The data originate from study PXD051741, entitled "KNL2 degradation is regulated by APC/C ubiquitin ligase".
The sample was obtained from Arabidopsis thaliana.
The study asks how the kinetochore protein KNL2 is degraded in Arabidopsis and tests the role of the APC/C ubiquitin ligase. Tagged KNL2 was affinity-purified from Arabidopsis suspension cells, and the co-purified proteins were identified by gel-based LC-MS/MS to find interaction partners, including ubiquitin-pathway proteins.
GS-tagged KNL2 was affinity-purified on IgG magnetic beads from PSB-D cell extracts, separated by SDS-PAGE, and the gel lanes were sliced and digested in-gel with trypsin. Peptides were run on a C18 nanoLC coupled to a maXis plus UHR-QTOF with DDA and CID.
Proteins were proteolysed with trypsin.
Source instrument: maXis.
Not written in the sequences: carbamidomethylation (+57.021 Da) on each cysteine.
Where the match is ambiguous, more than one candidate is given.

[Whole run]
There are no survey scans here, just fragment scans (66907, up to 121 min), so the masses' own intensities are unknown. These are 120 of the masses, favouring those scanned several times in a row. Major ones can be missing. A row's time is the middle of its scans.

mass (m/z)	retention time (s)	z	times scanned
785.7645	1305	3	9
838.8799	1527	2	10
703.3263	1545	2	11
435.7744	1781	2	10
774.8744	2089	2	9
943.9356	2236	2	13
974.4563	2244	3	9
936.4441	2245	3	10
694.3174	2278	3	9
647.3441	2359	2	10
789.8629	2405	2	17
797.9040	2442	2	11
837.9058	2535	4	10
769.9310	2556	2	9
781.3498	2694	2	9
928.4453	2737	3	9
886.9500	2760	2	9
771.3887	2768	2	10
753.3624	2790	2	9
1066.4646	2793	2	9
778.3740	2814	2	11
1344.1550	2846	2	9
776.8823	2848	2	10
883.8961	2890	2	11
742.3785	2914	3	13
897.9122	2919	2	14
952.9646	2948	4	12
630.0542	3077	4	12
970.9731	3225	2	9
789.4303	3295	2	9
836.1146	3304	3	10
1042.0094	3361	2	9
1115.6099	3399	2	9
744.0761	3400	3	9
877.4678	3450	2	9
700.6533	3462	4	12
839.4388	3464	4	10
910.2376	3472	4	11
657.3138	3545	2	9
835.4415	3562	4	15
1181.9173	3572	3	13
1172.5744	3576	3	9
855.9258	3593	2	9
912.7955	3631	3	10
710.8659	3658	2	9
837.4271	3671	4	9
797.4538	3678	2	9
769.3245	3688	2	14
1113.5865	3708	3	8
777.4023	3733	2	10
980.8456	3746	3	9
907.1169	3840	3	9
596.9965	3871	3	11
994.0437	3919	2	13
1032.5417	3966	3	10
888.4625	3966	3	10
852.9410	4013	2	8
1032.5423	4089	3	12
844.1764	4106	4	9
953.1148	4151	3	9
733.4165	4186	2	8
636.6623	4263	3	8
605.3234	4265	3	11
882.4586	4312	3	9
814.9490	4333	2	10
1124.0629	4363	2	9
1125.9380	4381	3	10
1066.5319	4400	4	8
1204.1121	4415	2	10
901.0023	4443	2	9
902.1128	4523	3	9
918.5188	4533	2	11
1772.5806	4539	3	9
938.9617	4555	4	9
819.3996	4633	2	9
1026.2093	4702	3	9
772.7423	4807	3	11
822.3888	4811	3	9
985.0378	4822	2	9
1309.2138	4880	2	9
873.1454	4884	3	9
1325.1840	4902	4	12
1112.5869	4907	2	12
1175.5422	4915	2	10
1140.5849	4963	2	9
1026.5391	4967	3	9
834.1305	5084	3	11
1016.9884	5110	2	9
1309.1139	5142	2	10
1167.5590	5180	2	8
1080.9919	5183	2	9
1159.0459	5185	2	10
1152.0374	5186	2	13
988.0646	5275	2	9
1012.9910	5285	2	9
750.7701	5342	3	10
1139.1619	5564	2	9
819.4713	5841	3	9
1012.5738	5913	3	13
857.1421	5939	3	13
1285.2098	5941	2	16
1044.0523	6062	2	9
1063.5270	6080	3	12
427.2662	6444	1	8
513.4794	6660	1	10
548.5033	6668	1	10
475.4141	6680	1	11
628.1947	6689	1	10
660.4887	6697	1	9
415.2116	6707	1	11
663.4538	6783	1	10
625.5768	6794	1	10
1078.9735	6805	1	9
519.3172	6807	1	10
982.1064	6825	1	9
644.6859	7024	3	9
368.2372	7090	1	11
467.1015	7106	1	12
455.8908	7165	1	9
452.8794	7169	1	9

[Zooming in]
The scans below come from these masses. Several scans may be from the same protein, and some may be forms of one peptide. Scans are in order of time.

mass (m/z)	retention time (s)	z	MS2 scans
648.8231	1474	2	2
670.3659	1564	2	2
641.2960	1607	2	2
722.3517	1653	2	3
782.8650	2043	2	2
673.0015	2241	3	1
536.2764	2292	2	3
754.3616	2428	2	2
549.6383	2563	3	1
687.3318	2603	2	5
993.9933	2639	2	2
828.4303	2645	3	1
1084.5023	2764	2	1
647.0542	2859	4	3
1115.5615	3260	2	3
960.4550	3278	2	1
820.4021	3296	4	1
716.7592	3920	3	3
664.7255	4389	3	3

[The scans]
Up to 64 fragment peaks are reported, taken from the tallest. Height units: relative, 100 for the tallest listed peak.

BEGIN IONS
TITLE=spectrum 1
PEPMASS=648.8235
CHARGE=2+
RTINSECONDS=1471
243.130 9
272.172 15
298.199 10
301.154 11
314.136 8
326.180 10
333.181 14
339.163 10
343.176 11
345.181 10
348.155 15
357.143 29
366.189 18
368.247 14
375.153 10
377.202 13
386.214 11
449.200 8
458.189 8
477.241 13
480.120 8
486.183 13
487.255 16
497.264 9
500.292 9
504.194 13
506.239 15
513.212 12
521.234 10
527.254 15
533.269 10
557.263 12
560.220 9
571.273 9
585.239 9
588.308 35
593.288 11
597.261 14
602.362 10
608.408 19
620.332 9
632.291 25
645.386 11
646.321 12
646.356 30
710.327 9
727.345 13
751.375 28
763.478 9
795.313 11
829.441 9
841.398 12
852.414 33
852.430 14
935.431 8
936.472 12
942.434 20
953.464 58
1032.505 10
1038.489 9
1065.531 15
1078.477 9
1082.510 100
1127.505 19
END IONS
Peaks accounted for: 272.172 [y2]; 386.214 [y3]; 477.241 [y8(2+)]; 487.255 [y4]; 571.273 [y5-NH3]; 588.308 [y5]; 751.375 [y6]; 852.414 [y7]; 953.464 [y8]; 1082.510 [y9]
Proposed peptides:
#1 TIETTYTTNPR: 0.99

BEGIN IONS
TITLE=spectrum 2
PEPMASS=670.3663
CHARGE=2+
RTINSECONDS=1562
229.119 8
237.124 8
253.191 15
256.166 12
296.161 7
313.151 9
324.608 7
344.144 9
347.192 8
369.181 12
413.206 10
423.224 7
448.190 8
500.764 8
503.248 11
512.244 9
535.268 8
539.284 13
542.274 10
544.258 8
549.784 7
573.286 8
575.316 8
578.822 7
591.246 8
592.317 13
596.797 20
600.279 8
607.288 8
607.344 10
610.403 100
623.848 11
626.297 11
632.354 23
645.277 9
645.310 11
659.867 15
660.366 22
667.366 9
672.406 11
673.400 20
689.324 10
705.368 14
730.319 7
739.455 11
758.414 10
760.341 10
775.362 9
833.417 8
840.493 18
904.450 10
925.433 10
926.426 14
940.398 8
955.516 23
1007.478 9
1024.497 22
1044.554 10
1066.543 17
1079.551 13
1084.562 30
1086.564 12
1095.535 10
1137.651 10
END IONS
Peaks accounted for: 256.166 [b3]; 344.144 [int VED]; 592.317 [y10(2+)]; 610.403 [y5]; 730.319 [b7]; 739.455 [y6]; 840.493 [y7]; 955.516 [y8]; 1066.543 [y9-H2O]; 1084.562 [y9]
Proposed peptides:
#1 GVVEDTEPPLKR: 0.99

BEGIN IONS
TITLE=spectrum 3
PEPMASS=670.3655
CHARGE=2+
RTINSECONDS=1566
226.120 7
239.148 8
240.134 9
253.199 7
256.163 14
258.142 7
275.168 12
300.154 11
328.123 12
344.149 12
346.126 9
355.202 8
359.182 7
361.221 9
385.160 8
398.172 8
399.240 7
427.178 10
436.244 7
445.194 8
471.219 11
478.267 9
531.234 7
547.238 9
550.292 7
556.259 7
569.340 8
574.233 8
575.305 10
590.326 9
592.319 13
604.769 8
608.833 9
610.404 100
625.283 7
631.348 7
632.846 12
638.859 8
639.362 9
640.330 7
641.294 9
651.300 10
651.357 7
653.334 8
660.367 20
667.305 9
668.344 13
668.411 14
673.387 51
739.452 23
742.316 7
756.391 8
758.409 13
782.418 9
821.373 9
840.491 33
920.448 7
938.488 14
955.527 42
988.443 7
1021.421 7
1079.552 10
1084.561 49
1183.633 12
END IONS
Same precursor as scan 2 and at about the same time. The peaks in common include that scan's b3, y5, y6, y7, y8, y9 and y10(2+).
Peaks accounted for: 256.163 [b3]; 346.126 [int EDT]; 361.221 [y6-H2O(2+)]; 445.194 [int VEDT]; 478.267 [y8(2+)]; 592.319 [y10(2+)]; 610.404 [y5]; 632.846 [y11-H2O(2+)]; 739.452 [y6]; 840.491 [y7]; 938.488 [y8-NH3]; 955.527 [y8]; 1084.561 [y9]; 1183.633 [y10]
Proposed peptides:
#1 GVVEDTEPPLKR: 0.99

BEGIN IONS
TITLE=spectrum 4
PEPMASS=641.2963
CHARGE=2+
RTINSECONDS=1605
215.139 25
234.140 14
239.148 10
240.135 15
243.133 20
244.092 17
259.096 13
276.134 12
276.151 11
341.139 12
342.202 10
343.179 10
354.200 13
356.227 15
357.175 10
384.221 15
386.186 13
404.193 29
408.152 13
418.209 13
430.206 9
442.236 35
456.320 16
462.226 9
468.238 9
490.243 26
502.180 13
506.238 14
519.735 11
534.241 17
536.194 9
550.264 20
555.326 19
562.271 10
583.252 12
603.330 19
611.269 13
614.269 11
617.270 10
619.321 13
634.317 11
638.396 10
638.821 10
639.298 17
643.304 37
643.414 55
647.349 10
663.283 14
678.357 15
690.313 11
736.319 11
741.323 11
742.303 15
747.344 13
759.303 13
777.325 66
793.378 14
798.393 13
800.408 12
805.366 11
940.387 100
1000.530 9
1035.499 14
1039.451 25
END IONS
Peaks accounted for: 215.139 [a2]; 243.133 [b2]; 276.151 [y2]; 342.202 [b3]; 502.180 [int NEEE]; 534.241 [y4]; 536.194 [int YNEE]; 663.283 [y5]; 759.303 [y6-H2O]; 777.325 [y6]; 940.387 [y7]; 1039.451 [y8]
Proposed peptides:
#1 ELVYNEEEEK: 0.99

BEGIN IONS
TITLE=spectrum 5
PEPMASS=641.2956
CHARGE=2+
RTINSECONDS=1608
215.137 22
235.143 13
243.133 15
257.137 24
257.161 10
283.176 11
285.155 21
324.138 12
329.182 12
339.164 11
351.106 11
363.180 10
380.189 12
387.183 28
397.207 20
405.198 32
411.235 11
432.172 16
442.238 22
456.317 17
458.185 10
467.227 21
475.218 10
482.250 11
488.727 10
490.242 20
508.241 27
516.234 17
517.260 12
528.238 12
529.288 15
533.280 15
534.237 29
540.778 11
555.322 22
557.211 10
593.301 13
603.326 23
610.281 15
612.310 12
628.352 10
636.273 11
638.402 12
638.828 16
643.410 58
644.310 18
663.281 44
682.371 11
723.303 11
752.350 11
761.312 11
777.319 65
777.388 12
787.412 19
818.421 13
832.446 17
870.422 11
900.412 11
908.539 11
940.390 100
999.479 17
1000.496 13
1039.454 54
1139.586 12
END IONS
Same precursor as scan 4 and at about the same time. Recurring here: that scan's b2, y4, y5, y6, y7 and y8.
Peaks accounted for: 215.137 [a2]; 243.133 [b2]; 387.183 [y3-H2O]; 405.198 [y3]; 516.234 [y4-H2O]; 534.237 [y4]; 663.281 [y5]; 777.319 [y6]; 940.390 [y7]; 1039.454 [y8]
Proposed peptides:
#1 ELVYNEEEEK: 0.99

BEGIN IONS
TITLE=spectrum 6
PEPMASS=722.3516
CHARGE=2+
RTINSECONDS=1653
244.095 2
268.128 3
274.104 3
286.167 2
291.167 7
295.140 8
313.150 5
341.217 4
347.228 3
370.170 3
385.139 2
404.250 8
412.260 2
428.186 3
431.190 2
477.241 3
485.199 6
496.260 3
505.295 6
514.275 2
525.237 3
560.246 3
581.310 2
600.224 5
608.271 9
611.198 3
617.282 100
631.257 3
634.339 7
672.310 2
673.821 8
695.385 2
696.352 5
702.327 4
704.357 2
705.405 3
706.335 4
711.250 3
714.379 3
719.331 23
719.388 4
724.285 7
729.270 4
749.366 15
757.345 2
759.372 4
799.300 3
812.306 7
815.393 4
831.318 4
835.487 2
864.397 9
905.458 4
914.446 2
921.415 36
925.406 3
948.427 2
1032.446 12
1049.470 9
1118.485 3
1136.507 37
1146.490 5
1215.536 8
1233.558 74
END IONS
Peaks accounted for: 291.167 [y3]; 295.140 [int PSQ-H2O]; 313.150 [int PSQ]; 370.170 [int PSQG]; 404.250 [y4]; 485.199 [int PSQGD]; 505.295 [y5]; 525.237 [y10(2+)]; 560.246 [y11-NH3(2+)]; 600.224 [int PSQGDD]; 608.271 [y12-H2O(2+)]; 617.282 [y12(2+)]; 634.339 [y6]; 673.821 [y13(2+)]; 749.366 [y7]; 864.397 [y8]; 921.415 [y9]; 1032.446 [y10-NH3]; 1049.470 [y10]; 1118.485 [y11-H2O]; 1136.507 [y11]; 1215.536 [y12-H2O]; 1233.558 [y12]
Proposed peptides:
#1 PLPSQGDDETIGSK: 0.99

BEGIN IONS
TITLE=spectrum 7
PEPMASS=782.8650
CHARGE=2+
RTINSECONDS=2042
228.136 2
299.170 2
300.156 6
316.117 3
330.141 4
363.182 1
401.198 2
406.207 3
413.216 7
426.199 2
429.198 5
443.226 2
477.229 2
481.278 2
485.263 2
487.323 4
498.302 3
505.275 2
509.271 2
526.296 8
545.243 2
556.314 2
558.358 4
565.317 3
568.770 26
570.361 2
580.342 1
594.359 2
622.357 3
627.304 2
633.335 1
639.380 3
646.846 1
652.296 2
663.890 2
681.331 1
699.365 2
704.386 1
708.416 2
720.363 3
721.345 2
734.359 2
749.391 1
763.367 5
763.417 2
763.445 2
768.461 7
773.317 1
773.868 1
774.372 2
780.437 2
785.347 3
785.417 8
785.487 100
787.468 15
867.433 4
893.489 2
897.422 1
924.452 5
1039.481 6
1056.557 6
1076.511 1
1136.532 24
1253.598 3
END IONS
Peaks accounted for: 300.156 [b3]; 429.198 [b4]; 568.770 [y11(2+)]; 633.335 [y6]; 720.363 [y7]; 773.868 [precursor-H2O(2+)]; 774.372 [precursor-H2O(2+) isotope]; 867.433 [y8]; 924.452 [y9]; 1039.481 [y10]; 1136.532 [y11]
Proposed peptides:
#1 LADEPN(deam)GFSANSSVR: 0.99

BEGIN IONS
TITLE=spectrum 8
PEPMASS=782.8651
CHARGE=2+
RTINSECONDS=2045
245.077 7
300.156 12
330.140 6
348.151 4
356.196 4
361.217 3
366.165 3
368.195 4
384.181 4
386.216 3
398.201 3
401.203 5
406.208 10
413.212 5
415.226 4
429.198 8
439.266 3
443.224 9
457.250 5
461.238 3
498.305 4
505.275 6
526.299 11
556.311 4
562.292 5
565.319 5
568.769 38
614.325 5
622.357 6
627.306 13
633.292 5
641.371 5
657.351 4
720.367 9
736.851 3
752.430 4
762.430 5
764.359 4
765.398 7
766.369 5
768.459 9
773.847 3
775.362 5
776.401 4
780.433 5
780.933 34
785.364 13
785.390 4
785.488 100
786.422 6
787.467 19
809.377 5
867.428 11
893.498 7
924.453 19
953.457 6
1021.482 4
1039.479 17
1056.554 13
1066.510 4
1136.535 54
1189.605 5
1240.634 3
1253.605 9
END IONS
Same precursor as scan 7 and at about the same time. Shared peaks include scan 7's b3, b4, y7, y8, y9, y10, y11 and y11(2+).
Peaks accounted for: 300.156 [b3]; 361.217 [y3]; 401.203 [a4]; 429.198 [b4]; 562.292 [y5]; 568.769 [y11(2+)]; 633.292 [y12(2+)]; 720.367 [y7]; 867.428 [y8]; 924.453 [y9]; 1021.482 [y10-H2O]; 1039.479 [y10]; 1136.535 [y11]
Proposed peptides:
#1 LADEPN(deam)GFSANSSVR: 0.99

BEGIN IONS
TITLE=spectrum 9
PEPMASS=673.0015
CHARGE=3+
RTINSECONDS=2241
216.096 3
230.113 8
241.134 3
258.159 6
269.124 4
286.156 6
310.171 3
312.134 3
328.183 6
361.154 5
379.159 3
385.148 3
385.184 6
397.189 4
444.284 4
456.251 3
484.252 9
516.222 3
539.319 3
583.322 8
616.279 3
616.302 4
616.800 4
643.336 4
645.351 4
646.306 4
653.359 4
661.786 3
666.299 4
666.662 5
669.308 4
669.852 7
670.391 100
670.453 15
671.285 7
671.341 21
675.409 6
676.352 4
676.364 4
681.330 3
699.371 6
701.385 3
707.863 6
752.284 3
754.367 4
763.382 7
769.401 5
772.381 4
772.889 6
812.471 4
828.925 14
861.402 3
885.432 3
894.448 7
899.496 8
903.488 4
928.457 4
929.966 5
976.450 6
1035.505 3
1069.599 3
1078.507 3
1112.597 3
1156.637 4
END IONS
Peaks accounted for: 230.113 [b3]; 361.154 [b4]; 643.336 [y12(2+)]; 699.371 [y6]; 707.863 [y13(2+)]; 763.382 [y14-H2O(2+)]; 772.381 [y14(2+)]; 772.889 [y14(2+) isotope]; 812.471 [y7]; 828.925 [y15(2+)]; 885.432 [y16-H2O(2+)]; 894.448 [y16(2+)]; 899.496 [y8]; 929.966 [y17(2+)]; 1069.599 [y10]; 1156.637 [y11]
Proposed peptides:
#1 TGAMLEEESGISLHNSTIK: 0.99

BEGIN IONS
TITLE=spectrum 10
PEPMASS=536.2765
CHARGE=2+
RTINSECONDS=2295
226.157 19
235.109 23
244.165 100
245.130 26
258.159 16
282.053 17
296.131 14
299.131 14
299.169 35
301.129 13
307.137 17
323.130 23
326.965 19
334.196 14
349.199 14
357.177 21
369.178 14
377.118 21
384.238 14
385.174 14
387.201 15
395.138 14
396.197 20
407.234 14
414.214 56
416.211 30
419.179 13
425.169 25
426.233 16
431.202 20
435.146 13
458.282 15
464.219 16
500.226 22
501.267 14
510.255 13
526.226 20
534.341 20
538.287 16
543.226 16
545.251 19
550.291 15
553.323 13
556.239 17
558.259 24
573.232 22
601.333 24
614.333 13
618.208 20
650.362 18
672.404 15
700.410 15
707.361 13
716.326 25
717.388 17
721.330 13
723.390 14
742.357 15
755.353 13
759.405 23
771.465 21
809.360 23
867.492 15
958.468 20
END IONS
Peaks accounted for: 226.157 [y2-H2O]; 244.165 [y2]; 357.177 [int NIE]; 396.197 [b3-H2O]; 414.214 [b3]; 416.211 [y4]; 545.251 [y5]; 755.353 [y7-NH3]; 958.468 [y8]
Proposed peptides:
#1 LWNIEGDPK: 0.99

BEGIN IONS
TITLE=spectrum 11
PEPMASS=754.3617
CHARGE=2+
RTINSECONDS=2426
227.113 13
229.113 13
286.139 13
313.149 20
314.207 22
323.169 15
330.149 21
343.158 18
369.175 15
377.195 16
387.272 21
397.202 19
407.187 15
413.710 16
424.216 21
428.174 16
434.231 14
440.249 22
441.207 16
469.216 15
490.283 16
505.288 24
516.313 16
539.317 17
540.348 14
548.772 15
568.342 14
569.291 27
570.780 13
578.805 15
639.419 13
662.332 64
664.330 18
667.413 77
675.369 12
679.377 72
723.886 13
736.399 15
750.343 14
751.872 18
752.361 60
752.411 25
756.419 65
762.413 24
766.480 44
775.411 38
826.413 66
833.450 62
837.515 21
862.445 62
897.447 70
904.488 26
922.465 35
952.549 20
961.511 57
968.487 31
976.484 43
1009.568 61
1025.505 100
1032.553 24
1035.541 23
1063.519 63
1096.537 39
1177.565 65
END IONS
Peaks accounted for: 286.139 [int LGD]; 313.149 [b4-H2O]; 377.195 [y3]; 428.174 [b5-NH3]; 490.283 [y4]; 662.332 [y6]; 775.411 [y7]; 862.445 [y8]; 976.484 [y9]; 1063.519 [y10]; 1177.565 [y11]
Proposed peptides:
#1 GSSVNSNSLGDLMAR: 0.99

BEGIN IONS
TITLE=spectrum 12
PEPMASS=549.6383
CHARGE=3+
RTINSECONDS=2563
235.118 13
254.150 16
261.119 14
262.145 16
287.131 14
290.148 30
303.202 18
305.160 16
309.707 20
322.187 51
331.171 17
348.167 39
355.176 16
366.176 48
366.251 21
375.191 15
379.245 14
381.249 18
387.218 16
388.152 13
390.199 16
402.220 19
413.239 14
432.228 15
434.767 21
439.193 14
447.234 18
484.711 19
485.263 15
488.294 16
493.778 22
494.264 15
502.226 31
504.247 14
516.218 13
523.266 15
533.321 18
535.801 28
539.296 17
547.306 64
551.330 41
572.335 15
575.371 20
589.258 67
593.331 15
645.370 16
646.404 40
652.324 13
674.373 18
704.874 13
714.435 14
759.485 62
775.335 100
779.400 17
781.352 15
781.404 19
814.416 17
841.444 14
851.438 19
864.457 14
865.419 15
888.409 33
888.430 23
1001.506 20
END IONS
Peaks accounted for: 290.148 [y2]; 381.249 [int PVIA]; 388.152 [y3-NH3]; 502.226 [y4]; 575.371 [b5]; 589.258 [y5]; 646.404 [b6]; 759.485 [b7]; 775.335 [y6]; 888.430 [y7]; 1001.506 [y8]
Proposed peptides:
#1 HKPVIAILWSPDDR: 0.99

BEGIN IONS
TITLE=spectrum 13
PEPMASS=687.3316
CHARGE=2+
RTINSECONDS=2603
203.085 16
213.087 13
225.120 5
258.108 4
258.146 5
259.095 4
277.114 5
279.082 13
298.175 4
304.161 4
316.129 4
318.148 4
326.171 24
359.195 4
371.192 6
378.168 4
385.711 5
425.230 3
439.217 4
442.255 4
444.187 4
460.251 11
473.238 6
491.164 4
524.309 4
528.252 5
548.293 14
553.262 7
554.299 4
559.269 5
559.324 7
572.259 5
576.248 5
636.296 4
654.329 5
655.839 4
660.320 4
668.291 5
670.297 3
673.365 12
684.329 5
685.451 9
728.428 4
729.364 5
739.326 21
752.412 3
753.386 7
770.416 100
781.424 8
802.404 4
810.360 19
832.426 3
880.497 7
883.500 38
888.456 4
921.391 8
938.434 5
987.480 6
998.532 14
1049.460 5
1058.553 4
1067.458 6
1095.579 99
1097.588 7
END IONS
Peaks accounted for: none
Proposed peptides: unknown

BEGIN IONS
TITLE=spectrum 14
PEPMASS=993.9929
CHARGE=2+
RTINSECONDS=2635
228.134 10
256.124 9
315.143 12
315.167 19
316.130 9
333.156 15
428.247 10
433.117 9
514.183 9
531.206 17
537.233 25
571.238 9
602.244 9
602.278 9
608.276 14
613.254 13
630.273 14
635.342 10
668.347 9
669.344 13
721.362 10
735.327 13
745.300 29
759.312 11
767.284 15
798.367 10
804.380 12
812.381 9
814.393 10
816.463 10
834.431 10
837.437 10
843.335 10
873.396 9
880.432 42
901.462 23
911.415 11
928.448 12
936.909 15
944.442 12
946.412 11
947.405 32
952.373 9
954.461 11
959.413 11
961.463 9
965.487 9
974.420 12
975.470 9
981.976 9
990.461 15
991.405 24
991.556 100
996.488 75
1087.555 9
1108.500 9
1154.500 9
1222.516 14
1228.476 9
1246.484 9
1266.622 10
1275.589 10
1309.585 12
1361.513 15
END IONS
Peaks accounted for: 228.134 [b2]; 537.233 [y5]; 608.276 [y6]; 721.362 [y7]; 798.367 [b7]; 834.431 [y8]; 880.432 [y16(2+)]; 928.448 [y17-H2O(2+)]; 1266.622 [b11]
Proposed peptides:
#1 LNPDDDKQNILLAGMSDK: 0.90

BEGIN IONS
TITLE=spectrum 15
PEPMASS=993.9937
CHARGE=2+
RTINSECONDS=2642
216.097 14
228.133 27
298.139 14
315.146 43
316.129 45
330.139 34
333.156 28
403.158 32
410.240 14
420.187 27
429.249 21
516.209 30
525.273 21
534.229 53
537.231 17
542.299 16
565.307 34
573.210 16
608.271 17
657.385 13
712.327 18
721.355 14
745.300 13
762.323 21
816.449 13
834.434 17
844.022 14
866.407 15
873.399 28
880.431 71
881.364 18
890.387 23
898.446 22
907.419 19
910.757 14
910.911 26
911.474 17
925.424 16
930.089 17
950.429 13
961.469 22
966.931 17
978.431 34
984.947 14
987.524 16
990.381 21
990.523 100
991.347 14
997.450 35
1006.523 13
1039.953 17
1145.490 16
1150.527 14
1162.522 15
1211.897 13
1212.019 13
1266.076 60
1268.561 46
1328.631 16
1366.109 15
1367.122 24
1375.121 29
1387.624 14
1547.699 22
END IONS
Same precursor as scan 14 and at about the same time. Shared peaks include scan 14's b2, y5, y6, y7, y8 and y16(2+).
Peaks accounted for: 228.133 [b2]; 537.231 [y5]; 608.271 [y6]; 721.355 [y7]; 834.434 [y8]; 880.431 [y16(2+)]
Proposed peptides:
#1 LNPDDDKQNILLAGMSDK: 0.90

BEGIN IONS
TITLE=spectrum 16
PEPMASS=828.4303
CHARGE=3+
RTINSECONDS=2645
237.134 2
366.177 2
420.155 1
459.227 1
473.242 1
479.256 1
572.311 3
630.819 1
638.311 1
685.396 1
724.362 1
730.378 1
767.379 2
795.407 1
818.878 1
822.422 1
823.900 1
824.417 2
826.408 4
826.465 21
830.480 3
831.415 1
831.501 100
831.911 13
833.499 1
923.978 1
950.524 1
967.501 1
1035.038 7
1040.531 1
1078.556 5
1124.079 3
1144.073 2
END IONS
Peaks accounted for: 237.134 [b2]; 366.177 [b3]; 479.256 [b4]; 724.362 [b7]; 767.379 [y15(2+)]; 795.407 [y23(3+)]; 822.422 [precursor-H2O(3+)]; 923.978 [y18(2+)]; 950.524 [b9]; 967.501 [y19(2+)]; 1124.079 [y22(2+)]
Proposed peptides:
#1 VHELASSLISPSSFISHTTSTPGK: 0.90

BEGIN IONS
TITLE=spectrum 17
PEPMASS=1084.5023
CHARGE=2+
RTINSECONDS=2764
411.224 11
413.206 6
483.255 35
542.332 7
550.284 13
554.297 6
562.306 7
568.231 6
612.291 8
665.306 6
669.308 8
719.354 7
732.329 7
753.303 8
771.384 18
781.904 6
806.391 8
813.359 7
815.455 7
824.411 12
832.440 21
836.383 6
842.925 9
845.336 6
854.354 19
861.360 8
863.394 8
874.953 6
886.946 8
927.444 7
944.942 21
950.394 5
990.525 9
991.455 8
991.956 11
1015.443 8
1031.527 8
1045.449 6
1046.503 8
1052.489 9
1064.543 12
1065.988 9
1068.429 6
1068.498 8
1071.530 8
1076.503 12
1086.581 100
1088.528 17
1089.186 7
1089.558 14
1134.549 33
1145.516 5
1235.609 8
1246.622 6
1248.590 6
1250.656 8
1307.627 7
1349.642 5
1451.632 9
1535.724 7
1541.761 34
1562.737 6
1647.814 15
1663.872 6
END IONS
Peaks accounted for: 732.329 [b7]; 861.360 [b8]; 1015.443 [b10-H2O]; 1134.549 [y10]
Proposed peptides:
#1 VSPSEMTETAPAIMTTESER at M+1: 0.60

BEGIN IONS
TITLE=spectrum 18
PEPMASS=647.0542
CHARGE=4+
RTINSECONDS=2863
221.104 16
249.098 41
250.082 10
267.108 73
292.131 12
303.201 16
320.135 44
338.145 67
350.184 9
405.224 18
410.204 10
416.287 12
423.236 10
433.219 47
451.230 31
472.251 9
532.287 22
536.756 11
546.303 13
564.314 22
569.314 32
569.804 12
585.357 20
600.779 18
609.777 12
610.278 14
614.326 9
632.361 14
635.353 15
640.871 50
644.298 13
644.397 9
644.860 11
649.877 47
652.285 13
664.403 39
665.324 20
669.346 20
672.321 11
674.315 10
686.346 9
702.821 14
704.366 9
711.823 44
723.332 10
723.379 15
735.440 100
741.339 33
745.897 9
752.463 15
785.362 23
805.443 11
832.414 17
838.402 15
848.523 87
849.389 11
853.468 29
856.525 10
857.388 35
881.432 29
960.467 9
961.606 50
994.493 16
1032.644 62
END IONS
Peaks accounted for: 532.287 [y4]; 600.779 [y9-H2O(2+)]; 609.777 [y9(2+)]; 610.278 [y9(2+) isotope]; 669.346 [y5]; 672.321 [b7]; 674.315 [y10-H2O(2+)]; 702.821 [y11-H2O(2+)]; 711.823 [y11(2+)]; 741.339 [b8-H2O]; 785.362 [y12(2+)]; 832.414 [y6]; 857.388 [y14(2+)]; 960.467 [y7]
Proposed peptides:
#1 LGSVEDASIGSFGFEEQYHTFHK: 0.90

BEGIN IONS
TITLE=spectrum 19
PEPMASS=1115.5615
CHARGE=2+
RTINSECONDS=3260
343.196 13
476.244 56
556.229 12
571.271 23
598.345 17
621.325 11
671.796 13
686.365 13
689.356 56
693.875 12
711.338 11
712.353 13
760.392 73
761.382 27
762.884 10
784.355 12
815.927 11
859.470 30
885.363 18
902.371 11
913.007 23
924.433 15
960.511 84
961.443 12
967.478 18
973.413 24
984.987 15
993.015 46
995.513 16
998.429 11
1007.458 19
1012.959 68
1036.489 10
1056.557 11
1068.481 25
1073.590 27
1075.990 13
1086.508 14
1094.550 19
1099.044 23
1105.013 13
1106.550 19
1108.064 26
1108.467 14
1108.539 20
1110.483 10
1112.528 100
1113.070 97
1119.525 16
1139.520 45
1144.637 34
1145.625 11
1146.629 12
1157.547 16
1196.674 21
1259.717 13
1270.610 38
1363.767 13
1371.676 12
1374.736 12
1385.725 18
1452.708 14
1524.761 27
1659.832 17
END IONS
Peaks accounted for: 476.244 [y4]; 556.229 [int PEVDD]; 571.271 [b6]; 689.356 [y6]; 760.392 [y7]; 859.470 [y8]; 902.371 [b9]; 960.511 [y9]; 973.413 [b10]; 993.015 [y19(2+)]; 1056.557 [y10-NH3]; 1068.481 [b11-H2O]; 1073.590 [y10]; 1086.508 [b11]; 1106.550 [precursor-H2O(2+)]; 1139.520 [b12-H2O]; 1144.637 [y11]; 1157.547 [b12]; 1270.610 [b13]; 1371.676 [b14]; 1452.708 [b15-H2O]; 1659.832 [y16]
Proposed peptides:
#1 SSAPEVDDTALALTVANVNQSK: 0.99

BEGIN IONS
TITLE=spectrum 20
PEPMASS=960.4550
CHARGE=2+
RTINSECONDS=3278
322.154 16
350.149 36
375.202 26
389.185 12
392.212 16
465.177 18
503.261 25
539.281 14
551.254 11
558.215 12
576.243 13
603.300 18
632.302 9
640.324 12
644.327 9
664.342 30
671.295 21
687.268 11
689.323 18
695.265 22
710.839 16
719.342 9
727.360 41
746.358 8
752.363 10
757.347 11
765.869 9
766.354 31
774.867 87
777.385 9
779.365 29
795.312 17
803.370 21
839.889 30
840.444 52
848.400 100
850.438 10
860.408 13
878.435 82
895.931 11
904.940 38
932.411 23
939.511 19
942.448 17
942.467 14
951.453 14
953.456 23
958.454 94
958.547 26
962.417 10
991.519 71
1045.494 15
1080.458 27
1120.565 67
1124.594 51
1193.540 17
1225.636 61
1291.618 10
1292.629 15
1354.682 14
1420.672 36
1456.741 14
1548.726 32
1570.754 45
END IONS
Peaks accounted for: 322.154 [a2]; 350.149 [b2]; 392.212 [y4]; 465.177 [b3]; 539.281 [y5]; 640.324 [y6]; 695.265 [b5]; 727.360 [y7]; 840.444 [y8]; 939.511 [y9]; 951.453 [precursor-H2O(2+)]; 1080.458 [b9]; 1124.594 [y11]; 1193.540 [b10]; 1225.636 [y12]; 1354.682 [y13]; 1570.754 [y15]
Proposed peptides:
#1 YWDTETGQVISTFSTGK: 0.99

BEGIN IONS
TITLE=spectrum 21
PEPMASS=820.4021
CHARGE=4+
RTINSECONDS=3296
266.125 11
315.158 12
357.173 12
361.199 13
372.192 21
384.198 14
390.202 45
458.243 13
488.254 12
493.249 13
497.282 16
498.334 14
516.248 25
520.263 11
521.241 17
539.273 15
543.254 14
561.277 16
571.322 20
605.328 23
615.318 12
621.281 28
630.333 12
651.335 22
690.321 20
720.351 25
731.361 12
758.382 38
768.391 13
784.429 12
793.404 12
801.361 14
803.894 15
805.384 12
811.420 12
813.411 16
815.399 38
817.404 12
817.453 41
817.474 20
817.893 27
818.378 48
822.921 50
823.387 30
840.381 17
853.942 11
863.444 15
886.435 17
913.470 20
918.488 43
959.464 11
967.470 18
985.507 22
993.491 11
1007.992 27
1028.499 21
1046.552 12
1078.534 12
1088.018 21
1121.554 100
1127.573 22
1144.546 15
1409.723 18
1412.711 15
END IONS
Peaks accounted for: 266.125 [b2]; 361.199 [b3-H2O]; 458.243 [b4-H2O]; 543.254 [y5]; 690.321 [y6]; 801.361 [y7-NH3]; 818.378 [y7]; 863.444 [b8]; 913.470 [y8-H2O]; 967.470 [y25(3+)]; 1007.992 [b18(2+)]; 1078.534 [y9]; 1088.018 [y18(2+)]; 1144.546 [y19(2+)]
Proposed peptides:
#1 HQIPSQTAQILESHTDEVWFLQFSHN(deam)GK: 0.60

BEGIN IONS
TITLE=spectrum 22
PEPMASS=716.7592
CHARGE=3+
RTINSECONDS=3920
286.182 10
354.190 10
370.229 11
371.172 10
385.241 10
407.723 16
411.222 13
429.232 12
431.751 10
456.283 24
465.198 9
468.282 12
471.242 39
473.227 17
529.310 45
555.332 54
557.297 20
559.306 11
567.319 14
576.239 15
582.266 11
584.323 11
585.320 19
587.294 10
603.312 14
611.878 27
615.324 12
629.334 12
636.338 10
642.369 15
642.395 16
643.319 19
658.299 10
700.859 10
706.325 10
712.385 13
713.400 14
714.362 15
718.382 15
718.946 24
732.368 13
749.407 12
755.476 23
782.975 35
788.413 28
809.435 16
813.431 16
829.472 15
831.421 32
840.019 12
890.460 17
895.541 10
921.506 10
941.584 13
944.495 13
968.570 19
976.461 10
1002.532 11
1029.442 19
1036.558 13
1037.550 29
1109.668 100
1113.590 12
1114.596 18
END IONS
Peaks accounted for: 286.182 [y2-NH3]; 456.283 [int LQTL]; 468.282 [int IPEK]; 471.242 [b4]; 529.310 [y4]; 555.332 [y10(2+)]; 584.323 [b5]; 611.878 [y11(2+)]; 642.395 [y5]; 712.385 [b6]; 718.946 [y13(2+)]; 755.476 [y6]; 782.975 [y14(2+)]; 813.431 [b7]; 895.541 [y16-NH3(2+)]; 941.584 [y8]; 968.570 [y17(2+)]; 1109.668 [y10]
Proposed peptides:
#1 VLEELQTLLPASVIIPEKR: 0.99

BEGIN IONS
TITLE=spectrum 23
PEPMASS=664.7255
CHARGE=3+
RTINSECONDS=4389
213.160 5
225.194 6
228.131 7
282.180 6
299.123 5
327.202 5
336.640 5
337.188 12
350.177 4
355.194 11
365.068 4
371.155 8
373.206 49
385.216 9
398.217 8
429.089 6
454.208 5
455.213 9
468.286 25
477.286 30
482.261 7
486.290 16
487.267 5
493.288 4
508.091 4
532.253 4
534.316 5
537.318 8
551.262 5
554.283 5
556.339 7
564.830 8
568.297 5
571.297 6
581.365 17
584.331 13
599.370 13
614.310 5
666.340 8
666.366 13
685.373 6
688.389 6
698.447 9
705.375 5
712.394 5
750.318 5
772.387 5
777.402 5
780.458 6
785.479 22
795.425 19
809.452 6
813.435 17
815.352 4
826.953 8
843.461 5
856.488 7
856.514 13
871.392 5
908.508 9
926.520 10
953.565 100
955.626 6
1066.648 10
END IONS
Compared with scan 22, the neutral mass is about 156.10 Da lighter. Shared peaks include scan 22's b5, b6 and b7. Moved by the same mass: that scan's y4 to 373.206 (y3 here), y5 to 486.290 (y4 here), y6 to 599.370 (y5 here), y8 to 785.479 (y7 here), y10 to 953.565 (y9 here).
Peaks accounted for: 213.160 [b2]; 282.180 [int LPA]; 355.194 [y3-H2O]; 373.206 [y3]; 468.286 [y4-H2O]; 477.286 [y9(2+)]; 486.290 [y4]; 581.365 [y5-H2O]; 584.331 [b5]; 599.370 [y5]; 698.447 [y6]; 712.394 [b6]; 785.479 [y7]; 795.425 [b7-H2O]; 813.435 [b7]; 856.514 [y8]; 908.508 [b8-H2O]; 926.520 [b8]; 953.565 [y9]; 1066.648 [y10]
Proposed peptides:
#1 VLEELQTLLPASVIIPEK: 0.99

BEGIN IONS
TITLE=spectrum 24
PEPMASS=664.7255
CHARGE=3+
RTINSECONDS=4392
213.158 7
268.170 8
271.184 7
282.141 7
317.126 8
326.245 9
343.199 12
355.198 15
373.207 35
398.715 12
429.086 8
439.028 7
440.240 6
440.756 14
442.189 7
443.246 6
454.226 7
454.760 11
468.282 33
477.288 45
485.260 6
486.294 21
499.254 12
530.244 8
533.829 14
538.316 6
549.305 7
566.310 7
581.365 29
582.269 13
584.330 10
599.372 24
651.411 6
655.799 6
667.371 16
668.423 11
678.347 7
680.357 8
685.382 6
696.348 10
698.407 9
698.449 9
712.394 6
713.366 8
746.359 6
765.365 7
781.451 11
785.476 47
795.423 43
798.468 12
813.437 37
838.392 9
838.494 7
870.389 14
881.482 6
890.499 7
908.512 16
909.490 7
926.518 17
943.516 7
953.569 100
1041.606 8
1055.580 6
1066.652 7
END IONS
Same precursor as scan 23 and at about the same time. Shared peaks include scan 23's y3, y4, y5, y6, y7, y9, y9(2+) and y10.
Peaks accounted for: 213.158 [b2]; 326.245 [int VII]; 343.199 [int LQT]; 355.198 [y3-H2O]; 373.207 [y3]; 468.282 [y4-H2O]; 477.288 [y9(2+)]; 485.260 [int LEEL]; 486.294 [y4]; 533.829 [y10(2+)]; 566.310 [b5-H2O]; 581.365 [y5-H2O]; 584.330 [b5]; 599.372 [y5]; 698.449 [y6]; 712.394 [b6]; 785.476 [y7]; 795.423 [b7-H2O]; 813.437 [b7]; 838.494 [y8-H2O]; 890.499 [y16(2+)]; 908.512 [b8-H2O]; 909.490 [b8-NH3]; 926.518 [b8]; 953.569 [y9]; 1066.652 [y10]
Proposed peptides:
#1 VLEELQTLLPASVIIPEK: 0.99

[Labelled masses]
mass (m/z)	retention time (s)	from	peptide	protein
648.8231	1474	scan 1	TIETTYTTNPR	carnosine N-methyltransferase (A0A654EY30)
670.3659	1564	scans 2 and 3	GVVEDTEPPLKR	WDR26
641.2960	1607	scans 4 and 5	ELVYNEEEEK	carnosine N-methyltransferase (A0A654EY30)
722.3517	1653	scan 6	PLPSQGDDETIGSK	WDR26
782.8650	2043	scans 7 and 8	LADEPN(deam)GFSANSSVR	WDR26
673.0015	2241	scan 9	TGAMLEEESGISLHNSTIK	WDR26
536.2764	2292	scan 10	LWNIEGDPK	WDR26
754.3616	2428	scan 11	GSSVNSNSLGDLMAR	WDR26
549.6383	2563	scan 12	HKPVIAILWSPDDR	WDR26
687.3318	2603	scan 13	unknown	-
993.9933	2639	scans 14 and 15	LNPDDDKQNILLAGMSDK	Pre-mRNA-processing factor 17 (Q9XIJ3)
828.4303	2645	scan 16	VHELASSLISPSSFISHTTSTPGK	WDR26
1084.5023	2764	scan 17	VSPSEMTETAPAIMTTESER at M+1 (uncertain)	carnosine N-methyltransferase (A0A654EY30), if the peptide is right
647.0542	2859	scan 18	LGSVEDASIGSFGFEEQYHTFHK	Pre-mRNA-processing factor 17 (Q9XIJ3)
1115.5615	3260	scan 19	SSAPEVDDTALALTVANVNQSK	Pre-mRNA-processing factor 17 (Q9XIJ3)
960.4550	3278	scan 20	YWDTETGQVISTFSTGK	Pre-mRNA-processing factor 17 (Q9XIJ3)
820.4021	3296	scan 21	HQIPSQTAQILESHTDEVWFLQFSHN(deam)GK (uncertain)	WDR26, if the peptide is right
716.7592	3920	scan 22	VLEELQTLLPASVIIPEKR	WDR26
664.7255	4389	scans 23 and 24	VLEELQTLLPASVIIPEK	WDR26

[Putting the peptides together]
- Scans 1, 4 and 5: 2 peptides of carnosine N-methyltransferase (AN1_LOCUS9641, A0A654EY30). These scans cover residues 27-36 and 522-532 of its 555 residues. Scan 17 may belong here too.
- Scans 2, 3, 6, 7, 8, 9, 10, 11, 12, 16, 22, 23 and 24: 10 peptides of WD repeat-containing protein 26 homolog (WDR26, Q9FNN2). These scans cover residues 2-13, 17-60, 84-102, 173-196, 205-223, 319-332 and 469-477 of its 589 residues. Scan 21 may belong here too.
- Scans 14, 15, 18, 19 and 20: 4 peptides of Pre-mRNA-processing factor 17 (Q9XIJ3). These scans cover residues 30-51, 96-118, 352-368 and 375-392 of its 616 residues.